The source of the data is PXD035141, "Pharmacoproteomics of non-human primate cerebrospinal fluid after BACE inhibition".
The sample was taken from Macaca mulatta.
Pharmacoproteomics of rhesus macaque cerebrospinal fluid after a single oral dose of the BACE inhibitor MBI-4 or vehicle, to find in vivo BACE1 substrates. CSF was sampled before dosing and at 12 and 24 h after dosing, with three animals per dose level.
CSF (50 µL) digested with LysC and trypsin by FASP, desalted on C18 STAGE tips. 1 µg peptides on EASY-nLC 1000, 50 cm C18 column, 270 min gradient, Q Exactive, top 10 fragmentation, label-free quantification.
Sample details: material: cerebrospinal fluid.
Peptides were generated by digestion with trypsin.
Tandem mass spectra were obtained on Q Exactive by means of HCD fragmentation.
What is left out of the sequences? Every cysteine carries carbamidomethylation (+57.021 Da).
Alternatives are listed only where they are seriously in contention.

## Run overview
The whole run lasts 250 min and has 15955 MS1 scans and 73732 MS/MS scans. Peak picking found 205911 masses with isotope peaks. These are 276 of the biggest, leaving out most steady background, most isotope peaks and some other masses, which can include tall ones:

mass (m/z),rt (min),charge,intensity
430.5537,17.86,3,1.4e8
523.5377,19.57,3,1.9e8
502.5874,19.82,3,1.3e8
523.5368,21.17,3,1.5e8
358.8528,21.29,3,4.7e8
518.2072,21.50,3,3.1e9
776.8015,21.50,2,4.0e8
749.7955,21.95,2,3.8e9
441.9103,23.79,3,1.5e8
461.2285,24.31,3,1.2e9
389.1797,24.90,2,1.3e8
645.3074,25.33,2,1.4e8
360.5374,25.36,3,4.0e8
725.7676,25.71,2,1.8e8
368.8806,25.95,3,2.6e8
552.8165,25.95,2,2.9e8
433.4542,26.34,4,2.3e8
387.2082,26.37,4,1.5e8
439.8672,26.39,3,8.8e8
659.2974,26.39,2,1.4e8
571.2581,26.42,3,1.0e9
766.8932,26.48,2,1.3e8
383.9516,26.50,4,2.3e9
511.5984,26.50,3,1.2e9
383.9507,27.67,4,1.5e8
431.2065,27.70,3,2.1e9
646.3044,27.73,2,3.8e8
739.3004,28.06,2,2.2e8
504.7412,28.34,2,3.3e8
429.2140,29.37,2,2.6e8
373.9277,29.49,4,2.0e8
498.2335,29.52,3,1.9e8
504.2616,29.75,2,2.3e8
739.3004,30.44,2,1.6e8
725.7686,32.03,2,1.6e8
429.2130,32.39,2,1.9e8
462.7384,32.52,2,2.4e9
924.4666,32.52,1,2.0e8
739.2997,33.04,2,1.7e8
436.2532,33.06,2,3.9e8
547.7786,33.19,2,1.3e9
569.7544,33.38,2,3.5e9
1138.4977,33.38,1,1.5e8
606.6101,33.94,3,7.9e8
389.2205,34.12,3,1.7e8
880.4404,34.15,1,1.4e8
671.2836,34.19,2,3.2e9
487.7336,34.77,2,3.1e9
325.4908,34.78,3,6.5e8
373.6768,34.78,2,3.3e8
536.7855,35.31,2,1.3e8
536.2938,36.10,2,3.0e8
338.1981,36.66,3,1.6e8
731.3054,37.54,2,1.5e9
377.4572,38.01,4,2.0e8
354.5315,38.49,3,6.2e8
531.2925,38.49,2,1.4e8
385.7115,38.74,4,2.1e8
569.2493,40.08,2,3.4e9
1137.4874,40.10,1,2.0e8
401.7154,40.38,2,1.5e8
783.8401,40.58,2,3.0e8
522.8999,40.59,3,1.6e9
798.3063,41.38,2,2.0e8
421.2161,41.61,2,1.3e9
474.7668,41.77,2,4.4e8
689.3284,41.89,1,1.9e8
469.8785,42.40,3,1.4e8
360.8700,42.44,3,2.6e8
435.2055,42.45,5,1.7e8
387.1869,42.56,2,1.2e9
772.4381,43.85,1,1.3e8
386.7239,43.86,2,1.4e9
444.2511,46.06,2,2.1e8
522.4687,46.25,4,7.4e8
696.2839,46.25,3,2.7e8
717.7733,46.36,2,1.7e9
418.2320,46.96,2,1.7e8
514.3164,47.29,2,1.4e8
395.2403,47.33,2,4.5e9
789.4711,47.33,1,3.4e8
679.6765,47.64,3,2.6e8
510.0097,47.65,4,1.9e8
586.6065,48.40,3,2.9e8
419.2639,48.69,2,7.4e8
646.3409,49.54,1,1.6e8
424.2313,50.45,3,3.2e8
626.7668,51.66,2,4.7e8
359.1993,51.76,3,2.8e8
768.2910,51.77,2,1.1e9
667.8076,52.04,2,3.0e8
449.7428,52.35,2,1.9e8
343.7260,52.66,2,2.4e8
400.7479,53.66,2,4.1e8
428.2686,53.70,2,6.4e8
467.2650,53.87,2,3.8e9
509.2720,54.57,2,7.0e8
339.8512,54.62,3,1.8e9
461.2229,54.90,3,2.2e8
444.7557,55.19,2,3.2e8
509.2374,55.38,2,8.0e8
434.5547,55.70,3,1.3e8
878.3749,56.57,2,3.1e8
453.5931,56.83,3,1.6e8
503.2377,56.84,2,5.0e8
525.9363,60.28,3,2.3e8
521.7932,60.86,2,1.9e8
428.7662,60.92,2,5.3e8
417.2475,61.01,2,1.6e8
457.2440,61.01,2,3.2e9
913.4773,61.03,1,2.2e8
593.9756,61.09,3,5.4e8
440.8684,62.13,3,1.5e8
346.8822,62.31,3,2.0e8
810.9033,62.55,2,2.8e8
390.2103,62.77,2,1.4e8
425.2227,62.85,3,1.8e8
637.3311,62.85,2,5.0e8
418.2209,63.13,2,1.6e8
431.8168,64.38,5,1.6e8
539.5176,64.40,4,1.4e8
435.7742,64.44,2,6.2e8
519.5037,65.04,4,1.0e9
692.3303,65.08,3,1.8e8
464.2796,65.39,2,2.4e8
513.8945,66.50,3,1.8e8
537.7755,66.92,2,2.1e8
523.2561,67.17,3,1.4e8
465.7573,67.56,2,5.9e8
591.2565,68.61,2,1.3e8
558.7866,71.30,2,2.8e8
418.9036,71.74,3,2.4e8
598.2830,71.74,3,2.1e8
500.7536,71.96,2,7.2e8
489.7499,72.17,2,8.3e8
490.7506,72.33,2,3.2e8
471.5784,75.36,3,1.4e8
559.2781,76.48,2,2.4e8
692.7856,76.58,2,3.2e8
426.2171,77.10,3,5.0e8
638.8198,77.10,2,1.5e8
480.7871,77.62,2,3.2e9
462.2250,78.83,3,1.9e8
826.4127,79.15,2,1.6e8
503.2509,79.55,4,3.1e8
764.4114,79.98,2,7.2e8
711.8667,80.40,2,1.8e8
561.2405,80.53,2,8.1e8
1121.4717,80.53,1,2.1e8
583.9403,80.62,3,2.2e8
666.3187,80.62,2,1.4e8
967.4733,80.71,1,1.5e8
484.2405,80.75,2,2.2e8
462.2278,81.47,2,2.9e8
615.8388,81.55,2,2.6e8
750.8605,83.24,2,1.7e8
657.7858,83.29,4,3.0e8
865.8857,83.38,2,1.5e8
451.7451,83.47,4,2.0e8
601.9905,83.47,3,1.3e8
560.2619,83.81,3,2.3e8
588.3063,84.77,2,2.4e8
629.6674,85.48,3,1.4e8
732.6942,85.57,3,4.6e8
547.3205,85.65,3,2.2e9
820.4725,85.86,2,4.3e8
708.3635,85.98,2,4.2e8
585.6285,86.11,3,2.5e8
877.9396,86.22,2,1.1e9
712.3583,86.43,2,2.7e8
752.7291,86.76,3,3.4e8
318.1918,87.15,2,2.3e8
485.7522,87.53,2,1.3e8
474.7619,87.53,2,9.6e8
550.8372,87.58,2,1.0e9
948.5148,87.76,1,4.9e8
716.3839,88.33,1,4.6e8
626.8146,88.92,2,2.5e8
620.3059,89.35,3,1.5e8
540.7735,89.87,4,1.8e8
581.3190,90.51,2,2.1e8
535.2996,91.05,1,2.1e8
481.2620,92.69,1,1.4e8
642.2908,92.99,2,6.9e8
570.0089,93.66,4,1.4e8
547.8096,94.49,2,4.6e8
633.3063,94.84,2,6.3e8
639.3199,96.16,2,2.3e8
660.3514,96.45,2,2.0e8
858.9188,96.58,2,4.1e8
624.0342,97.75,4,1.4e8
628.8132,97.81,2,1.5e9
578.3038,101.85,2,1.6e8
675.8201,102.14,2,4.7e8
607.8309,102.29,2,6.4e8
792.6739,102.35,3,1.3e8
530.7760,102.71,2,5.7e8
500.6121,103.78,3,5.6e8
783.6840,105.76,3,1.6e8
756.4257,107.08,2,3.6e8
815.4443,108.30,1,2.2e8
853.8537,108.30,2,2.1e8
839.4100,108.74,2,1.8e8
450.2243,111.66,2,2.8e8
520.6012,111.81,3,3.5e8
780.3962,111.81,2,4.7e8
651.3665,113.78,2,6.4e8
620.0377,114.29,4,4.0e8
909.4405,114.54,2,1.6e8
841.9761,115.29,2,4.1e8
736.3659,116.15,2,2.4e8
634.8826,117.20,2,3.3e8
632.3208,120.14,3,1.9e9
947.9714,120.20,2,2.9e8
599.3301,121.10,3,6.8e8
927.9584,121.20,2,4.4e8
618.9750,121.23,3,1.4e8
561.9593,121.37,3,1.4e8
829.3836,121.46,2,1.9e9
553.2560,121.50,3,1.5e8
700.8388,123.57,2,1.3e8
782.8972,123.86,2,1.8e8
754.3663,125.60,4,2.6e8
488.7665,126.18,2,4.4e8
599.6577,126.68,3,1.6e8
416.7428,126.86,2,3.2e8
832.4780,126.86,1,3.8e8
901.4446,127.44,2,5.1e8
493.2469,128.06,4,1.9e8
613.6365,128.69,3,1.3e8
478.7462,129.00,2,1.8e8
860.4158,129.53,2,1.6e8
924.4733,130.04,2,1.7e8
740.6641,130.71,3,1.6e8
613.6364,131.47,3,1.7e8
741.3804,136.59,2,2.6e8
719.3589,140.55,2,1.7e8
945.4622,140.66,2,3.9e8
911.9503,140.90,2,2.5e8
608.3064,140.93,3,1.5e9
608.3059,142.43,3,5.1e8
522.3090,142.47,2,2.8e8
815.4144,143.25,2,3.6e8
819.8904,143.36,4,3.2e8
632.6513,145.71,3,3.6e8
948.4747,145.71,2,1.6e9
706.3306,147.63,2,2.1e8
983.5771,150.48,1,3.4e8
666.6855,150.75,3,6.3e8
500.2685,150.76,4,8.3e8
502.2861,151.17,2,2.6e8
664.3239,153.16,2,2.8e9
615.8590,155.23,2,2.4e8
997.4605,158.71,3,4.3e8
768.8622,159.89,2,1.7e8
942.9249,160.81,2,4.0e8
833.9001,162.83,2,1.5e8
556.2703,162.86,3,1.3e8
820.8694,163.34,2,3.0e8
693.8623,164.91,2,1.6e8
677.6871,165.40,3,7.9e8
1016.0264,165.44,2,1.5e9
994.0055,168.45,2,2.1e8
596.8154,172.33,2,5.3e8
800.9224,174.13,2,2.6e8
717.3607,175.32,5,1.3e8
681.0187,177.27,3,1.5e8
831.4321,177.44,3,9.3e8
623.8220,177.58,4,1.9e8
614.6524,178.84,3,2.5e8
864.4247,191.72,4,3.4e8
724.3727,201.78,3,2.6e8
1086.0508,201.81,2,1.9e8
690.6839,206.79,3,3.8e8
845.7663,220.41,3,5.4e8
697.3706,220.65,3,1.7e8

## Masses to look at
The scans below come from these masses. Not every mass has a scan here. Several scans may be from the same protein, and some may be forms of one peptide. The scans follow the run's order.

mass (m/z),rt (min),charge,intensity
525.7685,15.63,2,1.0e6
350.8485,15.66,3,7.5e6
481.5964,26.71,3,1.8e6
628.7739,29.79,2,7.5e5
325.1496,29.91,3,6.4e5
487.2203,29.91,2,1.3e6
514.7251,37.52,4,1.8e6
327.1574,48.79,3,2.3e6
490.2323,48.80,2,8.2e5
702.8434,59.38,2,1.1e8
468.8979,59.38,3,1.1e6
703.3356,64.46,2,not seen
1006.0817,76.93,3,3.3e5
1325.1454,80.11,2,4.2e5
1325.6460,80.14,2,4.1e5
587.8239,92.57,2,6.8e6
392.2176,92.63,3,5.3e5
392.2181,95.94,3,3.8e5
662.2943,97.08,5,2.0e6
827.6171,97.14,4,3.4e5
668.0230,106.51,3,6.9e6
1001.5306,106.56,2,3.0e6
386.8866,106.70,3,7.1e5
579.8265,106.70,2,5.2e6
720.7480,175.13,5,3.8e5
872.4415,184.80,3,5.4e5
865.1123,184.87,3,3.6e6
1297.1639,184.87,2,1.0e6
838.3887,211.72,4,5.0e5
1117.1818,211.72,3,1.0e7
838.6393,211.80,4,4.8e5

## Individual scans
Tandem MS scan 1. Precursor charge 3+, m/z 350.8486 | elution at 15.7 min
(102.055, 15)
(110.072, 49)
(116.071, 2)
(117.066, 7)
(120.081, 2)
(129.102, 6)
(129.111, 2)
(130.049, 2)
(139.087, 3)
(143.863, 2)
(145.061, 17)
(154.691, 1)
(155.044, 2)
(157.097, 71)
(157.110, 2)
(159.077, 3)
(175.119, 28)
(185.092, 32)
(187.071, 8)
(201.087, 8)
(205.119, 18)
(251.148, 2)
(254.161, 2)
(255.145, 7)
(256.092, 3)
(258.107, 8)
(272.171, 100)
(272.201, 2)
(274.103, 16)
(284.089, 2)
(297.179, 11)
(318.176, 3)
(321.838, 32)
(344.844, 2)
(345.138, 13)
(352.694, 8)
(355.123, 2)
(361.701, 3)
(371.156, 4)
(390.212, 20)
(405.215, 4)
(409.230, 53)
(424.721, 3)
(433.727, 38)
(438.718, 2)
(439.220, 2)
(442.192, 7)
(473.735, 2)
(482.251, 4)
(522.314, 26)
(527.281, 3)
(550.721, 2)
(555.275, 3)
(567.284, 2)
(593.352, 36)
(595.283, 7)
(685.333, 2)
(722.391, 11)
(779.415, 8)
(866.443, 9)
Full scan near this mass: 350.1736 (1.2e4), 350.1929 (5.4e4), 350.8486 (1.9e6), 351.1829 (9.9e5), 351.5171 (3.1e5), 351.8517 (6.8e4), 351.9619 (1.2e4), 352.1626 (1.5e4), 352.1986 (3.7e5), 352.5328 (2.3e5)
Peak annotations: 175.12 y1 +R, 272.17 y2 +P, 409.23 y3 +H, 205.12 y3^2, 522.31 y4 +L, 593.35 y5 +A, 297.18 y5^2, 722.39 y6 +E, 361.70 y6^2, 779.42 y7 +G, 390.21 y7^2, 866.44 y8 +S, 433.73 y8^2, 482.25 y9^2 +P, 321.84 y9^3, 185.09 b2 +SP, 438.72 b9^2, 254.16 y2-H2O, 255.15 y2-NH3, 352.69 y6-H2O^2, 424.72 y8-H2O^2, 473.74 y9-NH3^2, 157.10 a2, 344.84 precursor-H2O^3, 117.07 internal SG-CO, 145.06 internal SG, 159.08 internal GE-CO, 187.07 internal GE, 201.09 internal EA, 251.15 internal LH, 256.09 internal SGE-H2O, 258.11 internal GEA, 274.10 internal SGE, 345.14 internal SGEA, 371.16 internal PSGE, 442.19 internal PSGEA, 555.28 internal PSGEAL, 102.06 immonium E, 110.07 immonium H, 439.22 b9^2 13C
Putative peptide: SPSGEALHPR - secure, 99%

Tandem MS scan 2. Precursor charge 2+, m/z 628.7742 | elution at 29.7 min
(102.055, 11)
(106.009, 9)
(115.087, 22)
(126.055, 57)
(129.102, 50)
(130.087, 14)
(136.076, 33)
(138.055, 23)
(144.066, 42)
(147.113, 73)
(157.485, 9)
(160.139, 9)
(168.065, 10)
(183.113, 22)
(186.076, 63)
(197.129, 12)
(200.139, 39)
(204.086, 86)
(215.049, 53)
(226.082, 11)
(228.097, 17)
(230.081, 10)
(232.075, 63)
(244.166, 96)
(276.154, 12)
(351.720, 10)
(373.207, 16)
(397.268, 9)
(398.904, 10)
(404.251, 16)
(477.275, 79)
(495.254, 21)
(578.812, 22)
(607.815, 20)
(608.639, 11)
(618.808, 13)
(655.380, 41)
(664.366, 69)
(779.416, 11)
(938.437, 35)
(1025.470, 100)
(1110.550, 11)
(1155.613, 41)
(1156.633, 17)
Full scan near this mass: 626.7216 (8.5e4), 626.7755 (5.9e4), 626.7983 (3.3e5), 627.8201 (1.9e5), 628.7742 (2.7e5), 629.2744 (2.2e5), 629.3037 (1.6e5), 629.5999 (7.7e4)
Peak annotations: 147.11 y1 +K, 404.25 y4 +GTV, 664.37 y6 +PY, 938.44 y8 +CN, 1025.47 y9 +S, 232.08 b2 +AC, 129.10 y1-H2O, 130.09 y1-NH3, 136.08 immonium Y
Putative peptide: ACSCNPYGTVK - secure, 99%

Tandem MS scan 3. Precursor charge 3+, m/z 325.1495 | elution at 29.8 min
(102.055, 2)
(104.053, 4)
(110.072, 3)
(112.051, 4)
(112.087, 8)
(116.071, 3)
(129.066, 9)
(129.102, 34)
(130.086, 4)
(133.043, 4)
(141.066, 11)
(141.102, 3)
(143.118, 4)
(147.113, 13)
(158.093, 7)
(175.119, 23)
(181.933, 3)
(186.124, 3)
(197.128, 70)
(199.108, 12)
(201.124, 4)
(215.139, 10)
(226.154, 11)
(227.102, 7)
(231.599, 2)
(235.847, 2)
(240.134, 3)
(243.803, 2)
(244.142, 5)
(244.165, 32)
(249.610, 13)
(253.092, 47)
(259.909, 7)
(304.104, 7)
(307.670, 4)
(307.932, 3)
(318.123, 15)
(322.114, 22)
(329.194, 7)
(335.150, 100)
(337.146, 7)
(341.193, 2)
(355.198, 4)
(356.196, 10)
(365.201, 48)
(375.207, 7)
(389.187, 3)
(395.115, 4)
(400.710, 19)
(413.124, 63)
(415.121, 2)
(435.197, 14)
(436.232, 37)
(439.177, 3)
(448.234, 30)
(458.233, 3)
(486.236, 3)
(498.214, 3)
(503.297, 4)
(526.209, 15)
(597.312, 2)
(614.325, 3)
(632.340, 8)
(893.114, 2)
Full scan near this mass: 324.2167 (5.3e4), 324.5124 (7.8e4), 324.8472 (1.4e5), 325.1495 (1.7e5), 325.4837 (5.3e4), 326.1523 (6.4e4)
Peak annotations: 175.12 y1 +R, 335.15 y2 +C, 448.23 y3 +L, 253.09 b2 +DH, 413.12 b3 +C, 526.21 b4 +L, 158.09 y1-NH3, 318.12 y2-NH3, 395.12 b3-H2O, 498.21 a4, 110.07 immonium H, 112.09 immonium R-NH3, 133.04 immonium C(cam)
Putative peptide: DHCLLCR - probable, 95%

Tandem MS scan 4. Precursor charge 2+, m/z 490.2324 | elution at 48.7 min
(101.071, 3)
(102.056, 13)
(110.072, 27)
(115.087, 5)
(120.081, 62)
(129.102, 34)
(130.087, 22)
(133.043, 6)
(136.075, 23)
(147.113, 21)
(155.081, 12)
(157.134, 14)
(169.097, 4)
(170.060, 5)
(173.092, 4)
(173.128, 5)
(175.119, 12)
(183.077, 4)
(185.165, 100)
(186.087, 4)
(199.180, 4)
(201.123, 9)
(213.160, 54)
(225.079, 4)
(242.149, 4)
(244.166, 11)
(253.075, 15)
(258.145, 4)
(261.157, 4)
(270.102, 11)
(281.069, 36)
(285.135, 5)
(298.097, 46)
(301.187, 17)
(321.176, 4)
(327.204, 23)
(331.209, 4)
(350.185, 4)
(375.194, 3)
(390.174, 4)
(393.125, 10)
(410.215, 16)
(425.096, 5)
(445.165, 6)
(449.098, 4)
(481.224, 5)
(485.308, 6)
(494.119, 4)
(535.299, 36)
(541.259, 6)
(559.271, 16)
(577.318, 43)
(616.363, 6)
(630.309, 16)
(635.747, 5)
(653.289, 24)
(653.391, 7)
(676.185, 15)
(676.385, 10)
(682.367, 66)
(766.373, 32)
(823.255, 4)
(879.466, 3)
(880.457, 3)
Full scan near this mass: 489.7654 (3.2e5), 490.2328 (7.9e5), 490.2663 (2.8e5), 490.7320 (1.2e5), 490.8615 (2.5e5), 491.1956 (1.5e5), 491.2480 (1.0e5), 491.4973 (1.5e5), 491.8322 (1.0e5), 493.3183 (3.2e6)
Peak annotations: 175.12 y1 +R, 331.21 y3 +VG, 535.30 y5 +GF, 682.37 y6 +F, 410.22 y7^2 +H, 298.10 b2 +CH, 445.17 b3 +F, 133.04 a1, 270.10 a2, 481.22 precursor-H2O^2, 110.07 immonium H, 120.08 immonium F
Putative peptide: CHFGFVGR - secure, 98%

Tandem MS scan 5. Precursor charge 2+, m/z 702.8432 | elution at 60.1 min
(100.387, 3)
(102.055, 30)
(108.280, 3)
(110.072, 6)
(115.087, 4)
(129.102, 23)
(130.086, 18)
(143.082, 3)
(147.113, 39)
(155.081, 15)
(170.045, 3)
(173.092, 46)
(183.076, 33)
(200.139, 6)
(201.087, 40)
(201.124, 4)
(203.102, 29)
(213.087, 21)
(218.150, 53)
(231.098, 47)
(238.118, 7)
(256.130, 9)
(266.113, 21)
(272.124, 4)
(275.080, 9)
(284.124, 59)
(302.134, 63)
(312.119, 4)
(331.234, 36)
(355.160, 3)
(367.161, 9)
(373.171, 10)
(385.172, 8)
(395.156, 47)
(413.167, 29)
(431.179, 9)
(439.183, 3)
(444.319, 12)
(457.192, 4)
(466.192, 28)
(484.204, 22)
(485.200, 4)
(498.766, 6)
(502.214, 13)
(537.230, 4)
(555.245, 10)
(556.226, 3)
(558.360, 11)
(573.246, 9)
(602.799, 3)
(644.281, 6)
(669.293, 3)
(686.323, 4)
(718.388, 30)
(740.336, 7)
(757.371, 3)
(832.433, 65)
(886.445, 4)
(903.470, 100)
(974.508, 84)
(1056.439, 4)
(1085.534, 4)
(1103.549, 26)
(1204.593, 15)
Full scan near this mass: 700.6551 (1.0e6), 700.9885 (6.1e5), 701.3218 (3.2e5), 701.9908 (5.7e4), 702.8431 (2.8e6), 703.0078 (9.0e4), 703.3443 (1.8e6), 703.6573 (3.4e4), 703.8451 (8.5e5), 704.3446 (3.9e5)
Peak annotations: 147.11 y1 +K, 218.15 y2 +A, 331.23 y3 +L, 444.32 y4 +L, 558.36 y5 +N, 718.39 y6 +C, 832.43 y7 +N, 903.47 y8 +A, 974.51 y9 +A, 1103.55 y10 +E, 1204.59 y11 +T, 602.80 y11^2, 201.09 b2 +EA, 302.13 b3 +T, 431.18 b4 +E, 502.21 b5 +A, 573.25 b6 +A, 129.10 y1-H2O, 130.09 y1-NH3, 200.14 y2-H2O, 201.12 y2-NH3, 886.45 y8-NH3, 1085.53 y10-H2O, 183.08 b2-H2O, 284.12 b3-H2O, 413.17 b4-H2O, 484.20 b5-H2O, 555.25 b6-H2O, 1056.44 b10-H2O, 102.06 a1, 173.09 a2, 115.09 internal AA-CO, 143.08 internal AA, 203.10 internal TE-CO, 213.09 internal TE-H2O, 231.10 internal TE, 272.12 internal EAA, 275.08 internal NC, 373.17 internal ATEA
Putative peptide: EATEAANCNLLAK - secure, 99%

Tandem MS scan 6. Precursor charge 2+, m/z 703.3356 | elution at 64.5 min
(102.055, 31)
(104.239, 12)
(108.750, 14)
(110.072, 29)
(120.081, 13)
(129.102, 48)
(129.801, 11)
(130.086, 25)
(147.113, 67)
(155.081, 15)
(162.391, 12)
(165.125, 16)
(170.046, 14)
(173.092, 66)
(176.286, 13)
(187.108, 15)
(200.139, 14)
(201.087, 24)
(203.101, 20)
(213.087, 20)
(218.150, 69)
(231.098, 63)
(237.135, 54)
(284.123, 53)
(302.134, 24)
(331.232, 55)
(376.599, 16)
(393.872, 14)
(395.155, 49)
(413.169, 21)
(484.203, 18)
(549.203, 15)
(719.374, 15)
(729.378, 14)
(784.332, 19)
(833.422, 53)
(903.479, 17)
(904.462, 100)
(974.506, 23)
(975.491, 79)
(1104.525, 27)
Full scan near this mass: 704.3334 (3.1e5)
Compared with scan 5, the neutral mass is about 0.98 Da heavier. Shared peaks include scan 5's b2, b3, y1, y2 and y3. Shifted by that mass: that scan's y6 to 719.37, y7 to 833.42, y8 to 904.46, y9 to 975.49, y10 to 1104.53.
Peak annotations: 147.11 y1 +K, 218.15 y2 +A, 331.23 y3 +L, 719.37 y6 +CN[Deamidated]L, 833.42 y7 +N, 904.46 y8 +A, 975.49 y9 +A, 1104.53 y10 +E, 201.09 b2 +EA, 302.13 b3 +T, 129.10 y1-H2O, 130.09 y1-NH3, 200.14 y2-H2O, 284.12 b3-H2O, 413.17 b4-H2O, 484.20 b5-H2O, 102.06 a1, 173.09 a2, 203.10 internal TE-CO, 213.09 internal TE-H2O, 231.10 internal TE
Putative peptide: EATEAANCN[Deamidated]LLAK - probable, 90%

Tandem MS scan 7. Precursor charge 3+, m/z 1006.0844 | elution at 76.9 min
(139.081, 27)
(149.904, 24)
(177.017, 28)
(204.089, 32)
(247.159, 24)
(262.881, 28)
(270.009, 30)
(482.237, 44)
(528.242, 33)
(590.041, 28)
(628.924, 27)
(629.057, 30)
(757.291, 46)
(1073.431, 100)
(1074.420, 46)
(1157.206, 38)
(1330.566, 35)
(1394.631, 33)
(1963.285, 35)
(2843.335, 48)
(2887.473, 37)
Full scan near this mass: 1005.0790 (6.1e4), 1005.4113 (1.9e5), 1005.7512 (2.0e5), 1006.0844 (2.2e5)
Peak annotations: 482.24 y4, 757.29 y6 +CD, 1073.43 y9 +STQ, 1330.57 y12 +GSL, 528.24 b5
Putative peptide: LGNNEACSPCHCSPVGSLSTQCDSYGR selected as M+3 - uncertain, 60%

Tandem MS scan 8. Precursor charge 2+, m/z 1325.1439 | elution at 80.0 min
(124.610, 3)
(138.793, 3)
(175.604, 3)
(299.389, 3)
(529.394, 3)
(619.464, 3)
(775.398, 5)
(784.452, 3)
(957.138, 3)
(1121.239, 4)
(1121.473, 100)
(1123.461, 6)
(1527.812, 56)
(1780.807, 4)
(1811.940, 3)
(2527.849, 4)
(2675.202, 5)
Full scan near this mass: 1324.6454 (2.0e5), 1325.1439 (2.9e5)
Peak annotations: nothing assigned
Putative peptide: unidentified

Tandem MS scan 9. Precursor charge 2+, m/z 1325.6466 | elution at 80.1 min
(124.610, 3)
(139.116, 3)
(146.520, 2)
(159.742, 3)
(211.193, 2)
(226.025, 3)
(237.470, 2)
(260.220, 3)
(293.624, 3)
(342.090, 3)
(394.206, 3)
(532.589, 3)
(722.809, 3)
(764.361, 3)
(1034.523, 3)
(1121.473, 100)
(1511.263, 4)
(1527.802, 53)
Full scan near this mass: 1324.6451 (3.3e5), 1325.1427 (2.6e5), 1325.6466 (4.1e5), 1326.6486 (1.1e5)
Peak annotations: nothing assigned
Putative peptide: unknown

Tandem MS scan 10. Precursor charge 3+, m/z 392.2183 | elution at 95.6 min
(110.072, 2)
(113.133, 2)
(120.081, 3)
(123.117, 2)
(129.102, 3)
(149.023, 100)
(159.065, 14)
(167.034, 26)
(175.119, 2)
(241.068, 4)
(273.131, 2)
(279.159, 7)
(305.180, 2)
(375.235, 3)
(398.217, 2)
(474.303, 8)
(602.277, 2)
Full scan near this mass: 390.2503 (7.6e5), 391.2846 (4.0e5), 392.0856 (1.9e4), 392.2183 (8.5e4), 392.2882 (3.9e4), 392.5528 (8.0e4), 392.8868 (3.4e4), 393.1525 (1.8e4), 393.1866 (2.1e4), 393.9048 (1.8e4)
Peak annotations: 175.12 y1 +R, 375.24 y3 +SL, 474.30 y4 +V, 398.22 b3 +HLF, 273.13 b4^2 +M[Oxidation], 602.28 b5 +G, 110.07 immonium H, 120.08 immonium F
Putative peptide: HLFM[Oxidation]GVVSLR - probable, 90%

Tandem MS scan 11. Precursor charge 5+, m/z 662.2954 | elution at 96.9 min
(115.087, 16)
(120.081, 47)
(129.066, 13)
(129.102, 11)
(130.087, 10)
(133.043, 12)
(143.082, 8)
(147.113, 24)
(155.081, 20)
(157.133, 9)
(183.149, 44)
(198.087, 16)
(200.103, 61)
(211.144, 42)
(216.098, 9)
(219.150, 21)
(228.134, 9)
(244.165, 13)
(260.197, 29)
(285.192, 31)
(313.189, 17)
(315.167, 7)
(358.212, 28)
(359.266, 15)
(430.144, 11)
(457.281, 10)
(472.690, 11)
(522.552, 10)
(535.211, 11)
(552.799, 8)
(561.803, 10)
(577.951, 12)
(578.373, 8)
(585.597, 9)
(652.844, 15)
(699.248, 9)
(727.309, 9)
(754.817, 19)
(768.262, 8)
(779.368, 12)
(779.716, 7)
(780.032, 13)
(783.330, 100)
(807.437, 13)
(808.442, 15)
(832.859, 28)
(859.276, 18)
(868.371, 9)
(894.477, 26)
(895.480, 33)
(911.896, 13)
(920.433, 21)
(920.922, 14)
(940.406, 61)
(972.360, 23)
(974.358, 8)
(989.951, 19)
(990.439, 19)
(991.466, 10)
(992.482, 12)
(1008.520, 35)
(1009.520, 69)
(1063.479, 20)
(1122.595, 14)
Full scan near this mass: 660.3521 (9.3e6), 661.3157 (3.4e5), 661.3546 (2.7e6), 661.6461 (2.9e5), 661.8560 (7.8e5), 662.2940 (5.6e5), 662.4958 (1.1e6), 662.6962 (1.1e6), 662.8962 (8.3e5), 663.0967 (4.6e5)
Peak annotations: 754.82 y12^2, 783.33 y13^2 +G, 522.55 y13^3, 832.86 y14^2 +V, 868.37 y15^2 +A, 911.90 y16^2 +S, 940.41 y17^2 +G, 989.95 y18^2 +V, 1063.48 y19^2 +F, 779.37 y21^3 +PL, 699.25 b6, 859.28 b7 +C, 430.14 b7^2, 972.36 b8 +L, 535.21 b9^2 +P, 198.09 internal GSA-H2O, 216.10 internal GSA, 228.13 internal AVG, 315.17 internal VGSA, 358.21 internal PLF, 457.28 internal PLFV, 120.08 immonium F, 133.04 immonium C(cam)
Putative peptide: GSHCEQCLPLFVGSAVGGGTCRPCHTFCR - probable, 90%

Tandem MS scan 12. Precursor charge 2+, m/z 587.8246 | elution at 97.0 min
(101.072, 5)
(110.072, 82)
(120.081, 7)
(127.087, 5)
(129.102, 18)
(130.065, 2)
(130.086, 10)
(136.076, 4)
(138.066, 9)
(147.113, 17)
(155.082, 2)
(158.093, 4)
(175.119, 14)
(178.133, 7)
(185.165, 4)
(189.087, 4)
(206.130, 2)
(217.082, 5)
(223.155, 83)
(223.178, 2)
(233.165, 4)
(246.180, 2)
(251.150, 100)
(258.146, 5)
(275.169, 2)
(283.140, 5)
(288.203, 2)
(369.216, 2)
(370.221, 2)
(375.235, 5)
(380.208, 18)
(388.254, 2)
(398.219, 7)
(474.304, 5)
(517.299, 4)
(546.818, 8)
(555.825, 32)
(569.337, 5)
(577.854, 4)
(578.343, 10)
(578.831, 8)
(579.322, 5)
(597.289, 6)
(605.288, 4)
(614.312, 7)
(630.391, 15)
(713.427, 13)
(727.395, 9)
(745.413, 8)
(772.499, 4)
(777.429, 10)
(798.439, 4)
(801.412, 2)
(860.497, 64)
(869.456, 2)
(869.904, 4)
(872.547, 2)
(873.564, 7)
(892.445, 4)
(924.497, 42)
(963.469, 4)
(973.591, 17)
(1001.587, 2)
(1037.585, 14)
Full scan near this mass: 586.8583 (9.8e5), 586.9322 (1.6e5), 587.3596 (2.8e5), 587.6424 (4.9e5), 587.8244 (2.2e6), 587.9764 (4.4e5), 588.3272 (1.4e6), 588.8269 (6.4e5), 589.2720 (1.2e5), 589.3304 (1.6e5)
The same neutral mass as scan 10, in a different charge state. Recurring here: scan 10's b3, y1, y3 and y4.
Peak annotations: 175.12 y1 +R, 288.20 y2 +L, 375.24 y3 +S, 474.30 y4 +V, 630.39 y6 +GV, 777.43 y7 +M[Oxidation], 924.50 y8 +F, 1037.59 y9 +L, 251.15 b2 +HL, 398.22 b3 +F, 158.09 y1-NH3, 713.43 y7-CH4SO, 860.50 y8-CH4SO, 380.21 b3-H2O, 223.16 a2, 370.22 a3, 555.83 precursor-CH4SO^2, 110.07 immonium H, 120.08 immonium F
Putative peptide: HLFM[Oxidation]GVVSLR - secure, 99%

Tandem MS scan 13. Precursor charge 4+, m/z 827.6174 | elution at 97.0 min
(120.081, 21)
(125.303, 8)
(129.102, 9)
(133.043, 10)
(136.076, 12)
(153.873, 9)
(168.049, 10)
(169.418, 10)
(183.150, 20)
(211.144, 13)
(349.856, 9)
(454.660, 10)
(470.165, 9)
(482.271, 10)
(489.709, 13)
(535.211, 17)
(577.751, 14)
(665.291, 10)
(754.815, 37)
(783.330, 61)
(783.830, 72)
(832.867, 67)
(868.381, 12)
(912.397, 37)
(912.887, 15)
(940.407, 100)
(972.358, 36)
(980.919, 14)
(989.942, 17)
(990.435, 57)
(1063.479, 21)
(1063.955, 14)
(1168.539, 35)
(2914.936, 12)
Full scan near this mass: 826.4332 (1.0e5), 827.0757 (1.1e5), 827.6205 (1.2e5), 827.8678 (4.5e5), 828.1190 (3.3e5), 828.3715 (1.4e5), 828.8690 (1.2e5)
Same neutral mass as scan 11, in a different charge state and at about the same time. Shared peaks include that scan's b9^2, y12^2, y13^2, y14^2, y15^2, y17^2, y18^2 and y19^2.
Peak annotations: 754.82 y12^2, 783.33 y13^2 +G, 832.87 y14^2 +V, 868.38 y15^2 +A, 940.41 y17^2 +GS, 989.94 y18^2 +V, 1063.48 y19^2 +F, 1168.54 y21^2 +PL, 972.36 b8, 535.21 b9^2 +P, 665.29 b11^2 +LF, 980.92 y18-H2O^2, 183.15 internal LP-CO, 211.14 internal LP, 120.08 immonium F, 133.04 immonium C(cam), 783.83 y13^2 13C
Putative peptide: GSHCEQCLPLFVGSAVGGGTCRPCHTFCR - probable, 90%

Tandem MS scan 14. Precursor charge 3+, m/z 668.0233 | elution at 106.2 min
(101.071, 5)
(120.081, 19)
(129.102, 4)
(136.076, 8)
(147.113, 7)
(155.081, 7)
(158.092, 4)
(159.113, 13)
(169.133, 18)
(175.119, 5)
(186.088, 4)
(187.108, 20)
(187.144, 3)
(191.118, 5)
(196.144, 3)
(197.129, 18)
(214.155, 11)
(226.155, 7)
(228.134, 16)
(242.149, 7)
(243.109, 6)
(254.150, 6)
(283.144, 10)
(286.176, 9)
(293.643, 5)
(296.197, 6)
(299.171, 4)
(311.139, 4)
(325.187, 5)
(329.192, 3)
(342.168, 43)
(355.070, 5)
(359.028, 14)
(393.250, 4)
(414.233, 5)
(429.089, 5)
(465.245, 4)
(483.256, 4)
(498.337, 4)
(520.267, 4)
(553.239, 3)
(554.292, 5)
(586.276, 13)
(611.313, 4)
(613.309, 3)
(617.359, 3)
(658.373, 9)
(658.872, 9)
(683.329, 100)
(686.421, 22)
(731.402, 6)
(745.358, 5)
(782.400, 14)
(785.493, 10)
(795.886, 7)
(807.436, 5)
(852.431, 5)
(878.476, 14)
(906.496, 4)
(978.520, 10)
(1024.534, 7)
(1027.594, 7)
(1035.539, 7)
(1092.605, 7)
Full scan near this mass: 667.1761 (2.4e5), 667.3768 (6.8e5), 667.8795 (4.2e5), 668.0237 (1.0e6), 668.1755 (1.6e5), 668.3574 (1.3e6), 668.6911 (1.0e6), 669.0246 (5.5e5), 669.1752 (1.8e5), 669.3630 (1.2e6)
Peak annotations: 175.12 y1 +R, 329.19 y3 +PG, 586.28 y5 +PC, 293.64 y5^2, 683.33 y6 +P, 342.17 y6^2, 782.40 y7 +V, 978.52 y9 +PV, 1035.54 y10 +G, 187.11 b2 +SV, 286.18 b3 +V, 414.23 b4 +Q, 1024.53 b12, 158.09 y1-NH3, 807.44 b9-H2O, 878.48 b10-H2O, 159.11 a2, 155.08 internal GP, 169.13 internal PV-CO, 197.13 internal PV, 228.13 internal VQ, 254.15 internal GPV, 296.20 internal PVV, 299.17 internal VGAA, 325.19 internal VQP, 393.25 internal PVVP, 483.26 internal PSVGAA, 101.07 immonium Q
Putative peptide: SVVQPSVGAAAGPVVPPCPGR - secure, 99%

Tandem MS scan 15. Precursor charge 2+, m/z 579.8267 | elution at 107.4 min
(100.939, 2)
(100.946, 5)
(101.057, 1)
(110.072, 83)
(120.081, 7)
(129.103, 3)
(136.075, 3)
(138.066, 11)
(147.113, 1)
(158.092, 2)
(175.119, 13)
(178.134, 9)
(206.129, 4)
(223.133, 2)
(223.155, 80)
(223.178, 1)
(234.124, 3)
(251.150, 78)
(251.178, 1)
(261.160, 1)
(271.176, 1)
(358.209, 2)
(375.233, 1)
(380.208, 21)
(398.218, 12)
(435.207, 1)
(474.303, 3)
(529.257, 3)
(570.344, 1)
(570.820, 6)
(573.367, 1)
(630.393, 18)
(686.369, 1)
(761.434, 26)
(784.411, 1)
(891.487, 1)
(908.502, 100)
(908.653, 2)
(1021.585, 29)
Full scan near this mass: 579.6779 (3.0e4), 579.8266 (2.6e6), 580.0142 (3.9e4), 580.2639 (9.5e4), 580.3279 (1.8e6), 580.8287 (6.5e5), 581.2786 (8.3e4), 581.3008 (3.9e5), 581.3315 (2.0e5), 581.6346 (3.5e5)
Compared with scan 10, this peptide measures about 15.99 Da lighter. Shared peaks include scan 10's b3, y1, y3 and y4.
Peak annotations: 175.12 y1 +R, 375.23 y3 +SL, 474.30 y4 +V, 573.37 y5 +V, 630.39 y6 +G, 761.43 y7 +M, 908.50 y8 +F, 1021.59 y9 +L, 251.15 b2 +HL, 398.22 b3 +F, 529.26 b4 +M, 784.41 b7 +GVV, 158.09 y1-NH3, 271.18 y2-NH3, 358.21 y3-NH3, 380.21 b3-H2O, 223.16 a2, 570.82 precursor-H2O^2, 261.16 internal LF, 435.21 internal FMGV, 110.07 immonium H, 120.08 immonium F
Putative peptide: HLFMGVVSLR - secure, 99%

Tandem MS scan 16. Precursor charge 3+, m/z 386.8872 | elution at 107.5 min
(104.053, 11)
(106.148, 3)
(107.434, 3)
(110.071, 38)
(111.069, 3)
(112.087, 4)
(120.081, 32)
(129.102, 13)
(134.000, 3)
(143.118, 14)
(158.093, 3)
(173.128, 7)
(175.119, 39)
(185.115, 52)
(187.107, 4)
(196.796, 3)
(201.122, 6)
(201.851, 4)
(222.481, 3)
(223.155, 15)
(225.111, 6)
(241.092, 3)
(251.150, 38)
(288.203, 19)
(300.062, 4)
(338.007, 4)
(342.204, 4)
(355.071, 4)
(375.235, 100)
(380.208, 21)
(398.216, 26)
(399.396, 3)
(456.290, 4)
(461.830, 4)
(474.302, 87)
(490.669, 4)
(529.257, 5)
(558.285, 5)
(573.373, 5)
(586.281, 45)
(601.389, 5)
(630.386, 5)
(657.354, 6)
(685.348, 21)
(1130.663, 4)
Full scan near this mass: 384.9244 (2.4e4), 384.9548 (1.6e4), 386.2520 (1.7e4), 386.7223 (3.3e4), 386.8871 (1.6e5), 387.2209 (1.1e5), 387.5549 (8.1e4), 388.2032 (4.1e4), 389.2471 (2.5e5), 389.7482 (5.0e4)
Same neutral mass as scan 15, at another charge and at about the same time. Recurring here: scan 15's b2, b3, b4, y1, y3, y4, y5 and y6.
Peak annotations: 175.12 y1 +R, 288.20 y2 +L, 375.24 y3 +S, 474.30 y4 +V, 573.37 y5 +V, 630.39 y6 +G, 251.15 b2 +HL, 398.22 b3 +F, 529.26 b4 +M, 586.28 b5 +G, 685.35 b6 +V, 158.09 y1-NH3, 456.29 y4-H2O, 380.21 b3-H2O, 223.16 a2, 558.29 a5, 657.35 a6, 173.13 internal SL-CO, 187.11 internal VS, 201.12 internal SL, 104.05 immonium M, 110.07 immonium H, 112.09 immonium R-NH3, 120.08 immonium F
Putative peptide: HLFMGVVSLR - secure, 99%

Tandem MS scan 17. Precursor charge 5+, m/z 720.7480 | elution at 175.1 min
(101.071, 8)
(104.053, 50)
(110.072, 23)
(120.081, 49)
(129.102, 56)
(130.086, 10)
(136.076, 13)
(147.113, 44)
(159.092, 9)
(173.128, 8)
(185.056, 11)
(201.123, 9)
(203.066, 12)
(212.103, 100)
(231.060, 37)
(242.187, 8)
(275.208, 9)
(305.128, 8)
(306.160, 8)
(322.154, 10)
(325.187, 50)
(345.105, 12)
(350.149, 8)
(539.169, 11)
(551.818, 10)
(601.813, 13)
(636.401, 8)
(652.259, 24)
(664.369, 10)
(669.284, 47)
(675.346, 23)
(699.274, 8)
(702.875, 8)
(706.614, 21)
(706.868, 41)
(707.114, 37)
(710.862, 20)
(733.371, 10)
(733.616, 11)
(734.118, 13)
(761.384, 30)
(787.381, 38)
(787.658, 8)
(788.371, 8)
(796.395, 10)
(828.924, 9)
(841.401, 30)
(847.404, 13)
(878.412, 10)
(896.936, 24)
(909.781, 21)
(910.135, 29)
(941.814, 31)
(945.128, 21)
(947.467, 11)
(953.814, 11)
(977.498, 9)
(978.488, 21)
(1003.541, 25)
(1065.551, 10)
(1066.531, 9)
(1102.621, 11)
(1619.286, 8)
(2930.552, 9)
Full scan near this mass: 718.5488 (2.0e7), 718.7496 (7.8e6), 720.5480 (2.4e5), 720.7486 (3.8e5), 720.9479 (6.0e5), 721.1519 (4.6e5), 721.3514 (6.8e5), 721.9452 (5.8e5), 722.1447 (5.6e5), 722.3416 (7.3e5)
Peak annotations: nothing assigned
Putative peptide: no reliable match

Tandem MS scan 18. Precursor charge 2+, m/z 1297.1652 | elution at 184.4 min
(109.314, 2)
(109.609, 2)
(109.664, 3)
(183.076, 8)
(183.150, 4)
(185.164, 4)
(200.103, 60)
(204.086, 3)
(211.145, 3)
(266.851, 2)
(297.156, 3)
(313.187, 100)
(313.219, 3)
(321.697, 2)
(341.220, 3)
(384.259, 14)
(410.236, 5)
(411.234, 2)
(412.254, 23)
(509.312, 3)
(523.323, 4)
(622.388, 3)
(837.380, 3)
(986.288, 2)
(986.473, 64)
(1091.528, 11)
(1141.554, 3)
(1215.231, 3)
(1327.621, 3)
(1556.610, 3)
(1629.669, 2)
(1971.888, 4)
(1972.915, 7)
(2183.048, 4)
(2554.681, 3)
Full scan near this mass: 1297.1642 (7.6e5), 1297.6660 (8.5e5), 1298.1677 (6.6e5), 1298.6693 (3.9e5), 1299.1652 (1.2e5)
Peak annotations: 837.38 y8, 1327.62 y12, 986.47 y18^2, 1091.53 y20^2 +PL, 200.10 b2 +AQ, 313.19 b3 +L, 412.25 b4 +V, 509.31 b5 +P, 622.39 b6 +L, 183.08 b2-NH3, 384.26 a4, 183.15 internal PL-CO, 211.15 internal PL, 341.22 internal QLV
Putative peptide: AQLVPLPPSTYVEFTISGTDCVAK - probable, 90%

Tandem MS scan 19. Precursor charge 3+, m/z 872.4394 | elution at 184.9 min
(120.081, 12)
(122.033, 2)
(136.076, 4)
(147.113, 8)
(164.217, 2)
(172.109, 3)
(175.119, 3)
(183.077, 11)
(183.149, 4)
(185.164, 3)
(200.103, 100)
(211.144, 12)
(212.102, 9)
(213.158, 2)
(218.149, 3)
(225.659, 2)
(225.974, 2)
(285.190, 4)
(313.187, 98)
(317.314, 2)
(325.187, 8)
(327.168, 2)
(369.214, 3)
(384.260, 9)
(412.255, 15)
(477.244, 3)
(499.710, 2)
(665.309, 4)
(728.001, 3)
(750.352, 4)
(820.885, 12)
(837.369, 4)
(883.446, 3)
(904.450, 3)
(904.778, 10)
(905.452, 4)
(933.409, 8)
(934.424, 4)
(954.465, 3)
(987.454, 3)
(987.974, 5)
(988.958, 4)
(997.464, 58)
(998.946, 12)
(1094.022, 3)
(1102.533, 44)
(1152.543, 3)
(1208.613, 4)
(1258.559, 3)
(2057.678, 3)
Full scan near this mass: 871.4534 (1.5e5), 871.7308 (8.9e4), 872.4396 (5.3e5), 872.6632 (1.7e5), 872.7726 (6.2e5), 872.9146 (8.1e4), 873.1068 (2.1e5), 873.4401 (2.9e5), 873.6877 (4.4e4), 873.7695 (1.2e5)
Peak annotations: 147.11 y1 +K, 218.15 y2 +A, 477.24 y4 +CV, 750.35 y7 +GTD, 837.37 y8 +S, 997.46 y18^2, 1102.53 y20^2 +PL, 1208.61 y22^2 +LV, 200.10 b2 +AQ, 313.19 b3 +L, 412.26 b4 +V, 988.96 y18-NH3^2, 1094.02 y20-NH3^2, 183.08 b2-NH3, 172.11 a2, 285.19 a3, 384.26 a4, 183.15 internal PL-CO, 185.16 internal LV-CO, 211.14 internal PL, 213.16 internal LV, 120.08 immonium F, 136.08 immonium Y
Putative peptide: AQLVPLPPSTYVEFTISGTDCVAK + a sodium ion in place of a proton (+21.982 Da) (site open) - uncertain, 40%

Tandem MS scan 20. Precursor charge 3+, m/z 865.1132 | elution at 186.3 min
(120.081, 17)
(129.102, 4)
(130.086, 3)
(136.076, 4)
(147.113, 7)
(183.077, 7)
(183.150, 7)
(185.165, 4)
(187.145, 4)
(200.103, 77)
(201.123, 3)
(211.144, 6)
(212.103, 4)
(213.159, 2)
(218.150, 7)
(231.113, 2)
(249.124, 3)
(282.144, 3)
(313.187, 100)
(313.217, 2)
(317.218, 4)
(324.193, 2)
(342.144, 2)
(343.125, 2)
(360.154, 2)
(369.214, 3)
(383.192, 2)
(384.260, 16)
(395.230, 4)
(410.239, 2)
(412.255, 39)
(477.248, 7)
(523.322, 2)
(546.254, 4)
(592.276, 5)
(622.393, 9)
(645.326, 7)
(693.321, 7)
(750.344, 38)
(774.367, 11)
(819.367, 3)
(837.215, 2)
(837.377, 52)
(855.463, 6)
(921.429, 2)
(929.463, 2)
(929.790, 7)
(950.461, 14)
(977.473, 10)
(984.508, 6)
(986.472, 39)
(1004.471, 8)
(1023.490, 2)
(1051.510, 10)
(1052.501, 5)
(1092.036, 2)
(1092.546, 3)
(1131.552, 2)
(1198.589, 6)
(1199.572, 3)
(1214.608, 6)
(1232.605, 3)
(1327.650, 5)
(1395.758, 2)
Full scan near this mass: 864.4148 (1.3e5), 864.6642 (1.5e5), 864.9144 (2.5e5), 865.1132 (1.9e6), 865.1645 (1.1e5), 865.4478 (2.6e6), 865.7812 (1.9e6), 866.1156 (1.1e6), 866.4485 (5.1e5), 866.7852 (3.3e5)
The same neutral mass as scan 18, in a different charge state, but 2 min later. The peaks in common include scan 18's b2, b3, b4, b6, y8 and y18^2.
Peak annotations: 147.11 y1 +K, 218.15 y2 +A, 317.22 y3 +V, 477.25 y4 +C, 592.28 y5 +D, 693.32 y6 +T, 750.34 y7 +G, 837.38 y8 +S, 950.46 y9 +I, 1051.51 y10 +T, 986.47 y18^2, 200.10 b2 +AQ, 313.19 b3 +L, 412.26 b4 +V, 622.39 b6 +PL, 1395.76 b13, 129.10 y1-H2O, 130.09 y1-NH3, 201.12 y2-NH3, 819.37 y8-H2O, 977.47 y18-H2O^2, 183.08 b2-NH3, 395.23 b4-NH3, 384.26 a4, 183.15 internal PL-CO, 185.17 internal LV-CO, 211.14 internal PL, 213.16 internal LV, 231.11 internal FT-H2O, 249.12 internal FT, 282.14 internal PPS, 383.19 internal PPST, 546.25 internal PPSTY, 645.33 internal PPSTYV, 120.08 immonium F, 136.08 immonium Y
Putative peptide: AQLVPLPPSTYVEFTISGTDCVAK - secure, 99%

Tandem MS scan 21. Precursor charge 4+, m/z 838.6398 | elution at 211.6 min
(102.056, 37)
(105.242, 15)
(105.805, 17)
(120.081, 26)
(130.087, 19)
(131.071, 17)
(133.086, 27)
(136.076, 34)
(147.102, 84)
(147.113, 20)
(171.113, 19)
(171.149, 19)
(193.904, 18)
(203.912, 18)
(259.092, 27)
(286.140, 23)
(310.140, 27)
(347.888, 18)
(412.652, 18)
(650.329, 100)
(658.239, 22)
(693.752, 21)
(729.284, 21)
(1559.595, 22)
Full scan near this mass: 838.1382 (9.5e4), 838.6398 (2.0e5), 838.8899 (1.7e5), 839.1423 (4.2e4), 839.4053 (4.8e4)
Peak annotations: 147.11 y1 +K, 650.33 y5, 130.09 y1-NH3, 286.14 internal AVD, 102.06 immonium E, 136.08 immonium Y
Putative peptide: QPNCDDPETEEAALVAVDYINQNLPWGYK selected as M+2 - uncertain, 55%

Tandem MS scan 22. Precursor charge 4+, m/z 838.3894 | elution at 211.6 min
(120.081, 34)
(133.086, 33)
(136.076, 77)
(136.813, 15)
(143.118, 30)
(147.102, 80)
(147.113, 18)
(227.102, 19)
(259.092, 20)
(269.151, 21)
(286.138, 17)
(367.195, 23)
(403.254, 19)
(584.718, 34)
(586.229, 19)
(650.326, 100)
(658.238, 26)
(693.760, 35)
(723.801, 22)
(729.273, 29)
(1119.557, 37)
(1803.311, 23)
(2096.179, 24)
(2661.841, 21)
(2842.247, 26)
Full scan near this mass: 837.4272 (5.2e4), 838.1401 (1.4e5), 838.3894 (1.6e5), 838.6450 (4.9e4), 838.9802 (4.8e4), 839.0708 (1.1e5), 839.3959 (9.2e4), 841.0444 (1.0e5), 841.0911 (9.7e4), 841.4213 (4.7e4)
Peak annotations: 147.11 y1 +K, 367.20 y3 +GY, 650.33 y5 +PW, 1119.56 y9, 286.14 internal AVD, 136.08 immonium Y
Putative peptide: QPNCDDPETEEAALVAVDYINQNLPWGYK selected as M+1 - uncertain, 60%

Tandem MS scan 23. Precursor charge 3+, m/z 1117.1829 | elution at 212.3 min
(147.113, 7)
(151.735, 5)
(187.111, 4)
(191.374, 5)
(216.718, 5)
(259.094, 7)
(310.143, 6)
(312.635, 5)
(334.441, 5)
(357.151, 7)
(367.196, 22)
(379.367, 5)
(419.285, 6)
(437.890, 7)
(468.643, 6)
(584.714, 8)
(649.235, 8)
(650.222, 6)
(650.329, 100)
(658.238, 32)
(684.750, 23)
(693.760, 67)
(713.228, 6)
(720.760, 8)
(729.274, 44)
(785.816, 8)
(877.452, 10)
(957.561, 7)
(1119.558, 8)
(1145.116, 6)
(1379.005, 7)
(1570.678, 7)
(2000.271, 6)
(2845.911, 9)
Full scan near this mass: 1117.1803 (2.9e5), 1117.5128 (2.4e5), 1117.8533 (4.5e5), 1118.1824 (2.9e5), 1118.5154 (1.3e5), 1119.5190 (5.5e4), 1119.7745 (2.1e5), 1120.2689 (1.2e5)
Peak annotations: 147.11 y1 +K, 367.20 y3 +GY, 650.33 y5 +PW, 877.45 y7 +NL, 1119.56 y9 +NQ, 357.15 internal NQN
Putative peptide: QPNCDDPETEEAALVAVDYINQNLPWGYK - uncertain, 60%

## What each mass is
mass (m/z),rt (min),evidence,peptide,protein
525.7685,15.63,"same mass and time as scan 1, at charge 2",SPSGEALHPR,AHSG
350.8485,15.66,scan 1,SPSGEALHPR,AHSG
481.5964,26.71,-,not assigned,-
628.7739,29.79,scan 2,ACSCNPYGTVK,LAMC1
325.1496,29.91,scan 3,DHCLLCR,MEGF8
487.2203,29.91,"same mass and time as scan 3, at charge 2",DHCLLCR,MEGF8
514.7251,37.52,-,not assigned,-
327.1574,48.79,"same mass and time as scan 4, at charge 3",CHFGFVGR,MEGF8
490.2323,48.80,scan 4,CHFGFVGR,MEGF8
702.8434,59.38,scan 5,EATEAANCNLLAK,AHSG
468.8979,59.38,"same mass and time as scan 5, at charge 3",EATEAANCNLLAK,AHSG
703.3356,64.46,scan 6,EATEAANCN[Deamidated]LLAK,AHSG
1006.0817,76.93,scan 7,LGNNEACSPCHCSPVGSLSTQCDSYGR selected as M+3 (uncertain),"LAMC1, if the peptide is right"
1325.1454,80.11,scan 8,not assigned,-
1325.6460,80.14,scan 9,not assigned,-
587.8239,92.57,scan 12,HLFM[Oxidation]GVVSLR,AHSG
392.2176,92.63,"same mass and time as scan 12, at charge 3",HLFM[Oxidation]GVVSLR,AHSG
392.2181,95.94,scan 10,HLFM[Oxidation]GVVSLR,AHSG
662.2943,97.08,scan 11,GSHCEQCLPLFVGSAVGGGTCRPCHTFCR,MEGF8
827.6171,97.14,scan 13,GSHCEQCLPLFVGSAVGGGTCRPCHTFCR,MEGF8
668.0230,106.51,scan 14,SVVQPSVGAAAGPVVPPCPGR,AHSG
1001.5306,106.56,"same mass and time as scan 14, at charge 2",SVVQPSVGAAAGPVVPPCPGR,AHSG
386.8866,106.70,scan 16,HLFMGVVSLR,AHSG
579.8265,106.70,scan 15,HLFMGVVSLR,AHSG
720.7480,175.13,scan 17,not assigned,-
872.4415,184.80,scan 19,"AQLVPLPPSTYVEFTISGTDCVAK, carrying a sodium ion in place of a proton (+21.982 Da) at an undetermined site (only a guess)","AHSG, if the peptide is right"
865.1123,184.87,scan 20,AQLVPLPPSTYVEFTISGTDCVAK,AHSG
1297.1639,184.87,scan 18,AQLVPLPPSTYVEFTISGTDCVAK,AHSG
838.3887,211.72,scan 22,QPNCDDPETEEAALVAVDYINQNLPWGYK selected as M+1 (uncertain),"AHSG, if the peptide is right"
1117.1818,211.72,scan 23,QPNCDDPETEEAALVAVDYINQNLPWGYK (uncertain),"AHSG, if the peptide is right"
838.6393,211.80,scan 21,QPNCDDPETEEAALVAVDYINQNLPWGYK selected as M+2 (uncertain),"AHSG, if the peptide is right"

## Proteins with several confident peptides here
- Scans 1, 5, 6, 10, 12, 14, 15, 16, 18 and 20: 5 peptides of Alpha-2-HS-glycoprotein (AHSG, F6WRS6). These scans cover residues 177-213, 307-326 and 330-350 of its 356 residues. Scans 19, 21, 22 and 23 may belong here too.
- Scans 3, 4, 11 and 13: 3 peptides of Multiple epidermal growth factor-like domains protein 8 (MEGF8, A0A1D5Q5S1). These scans cover residues 2184-2191, 2212-2218 and 2223-2251 of its 2789 residues.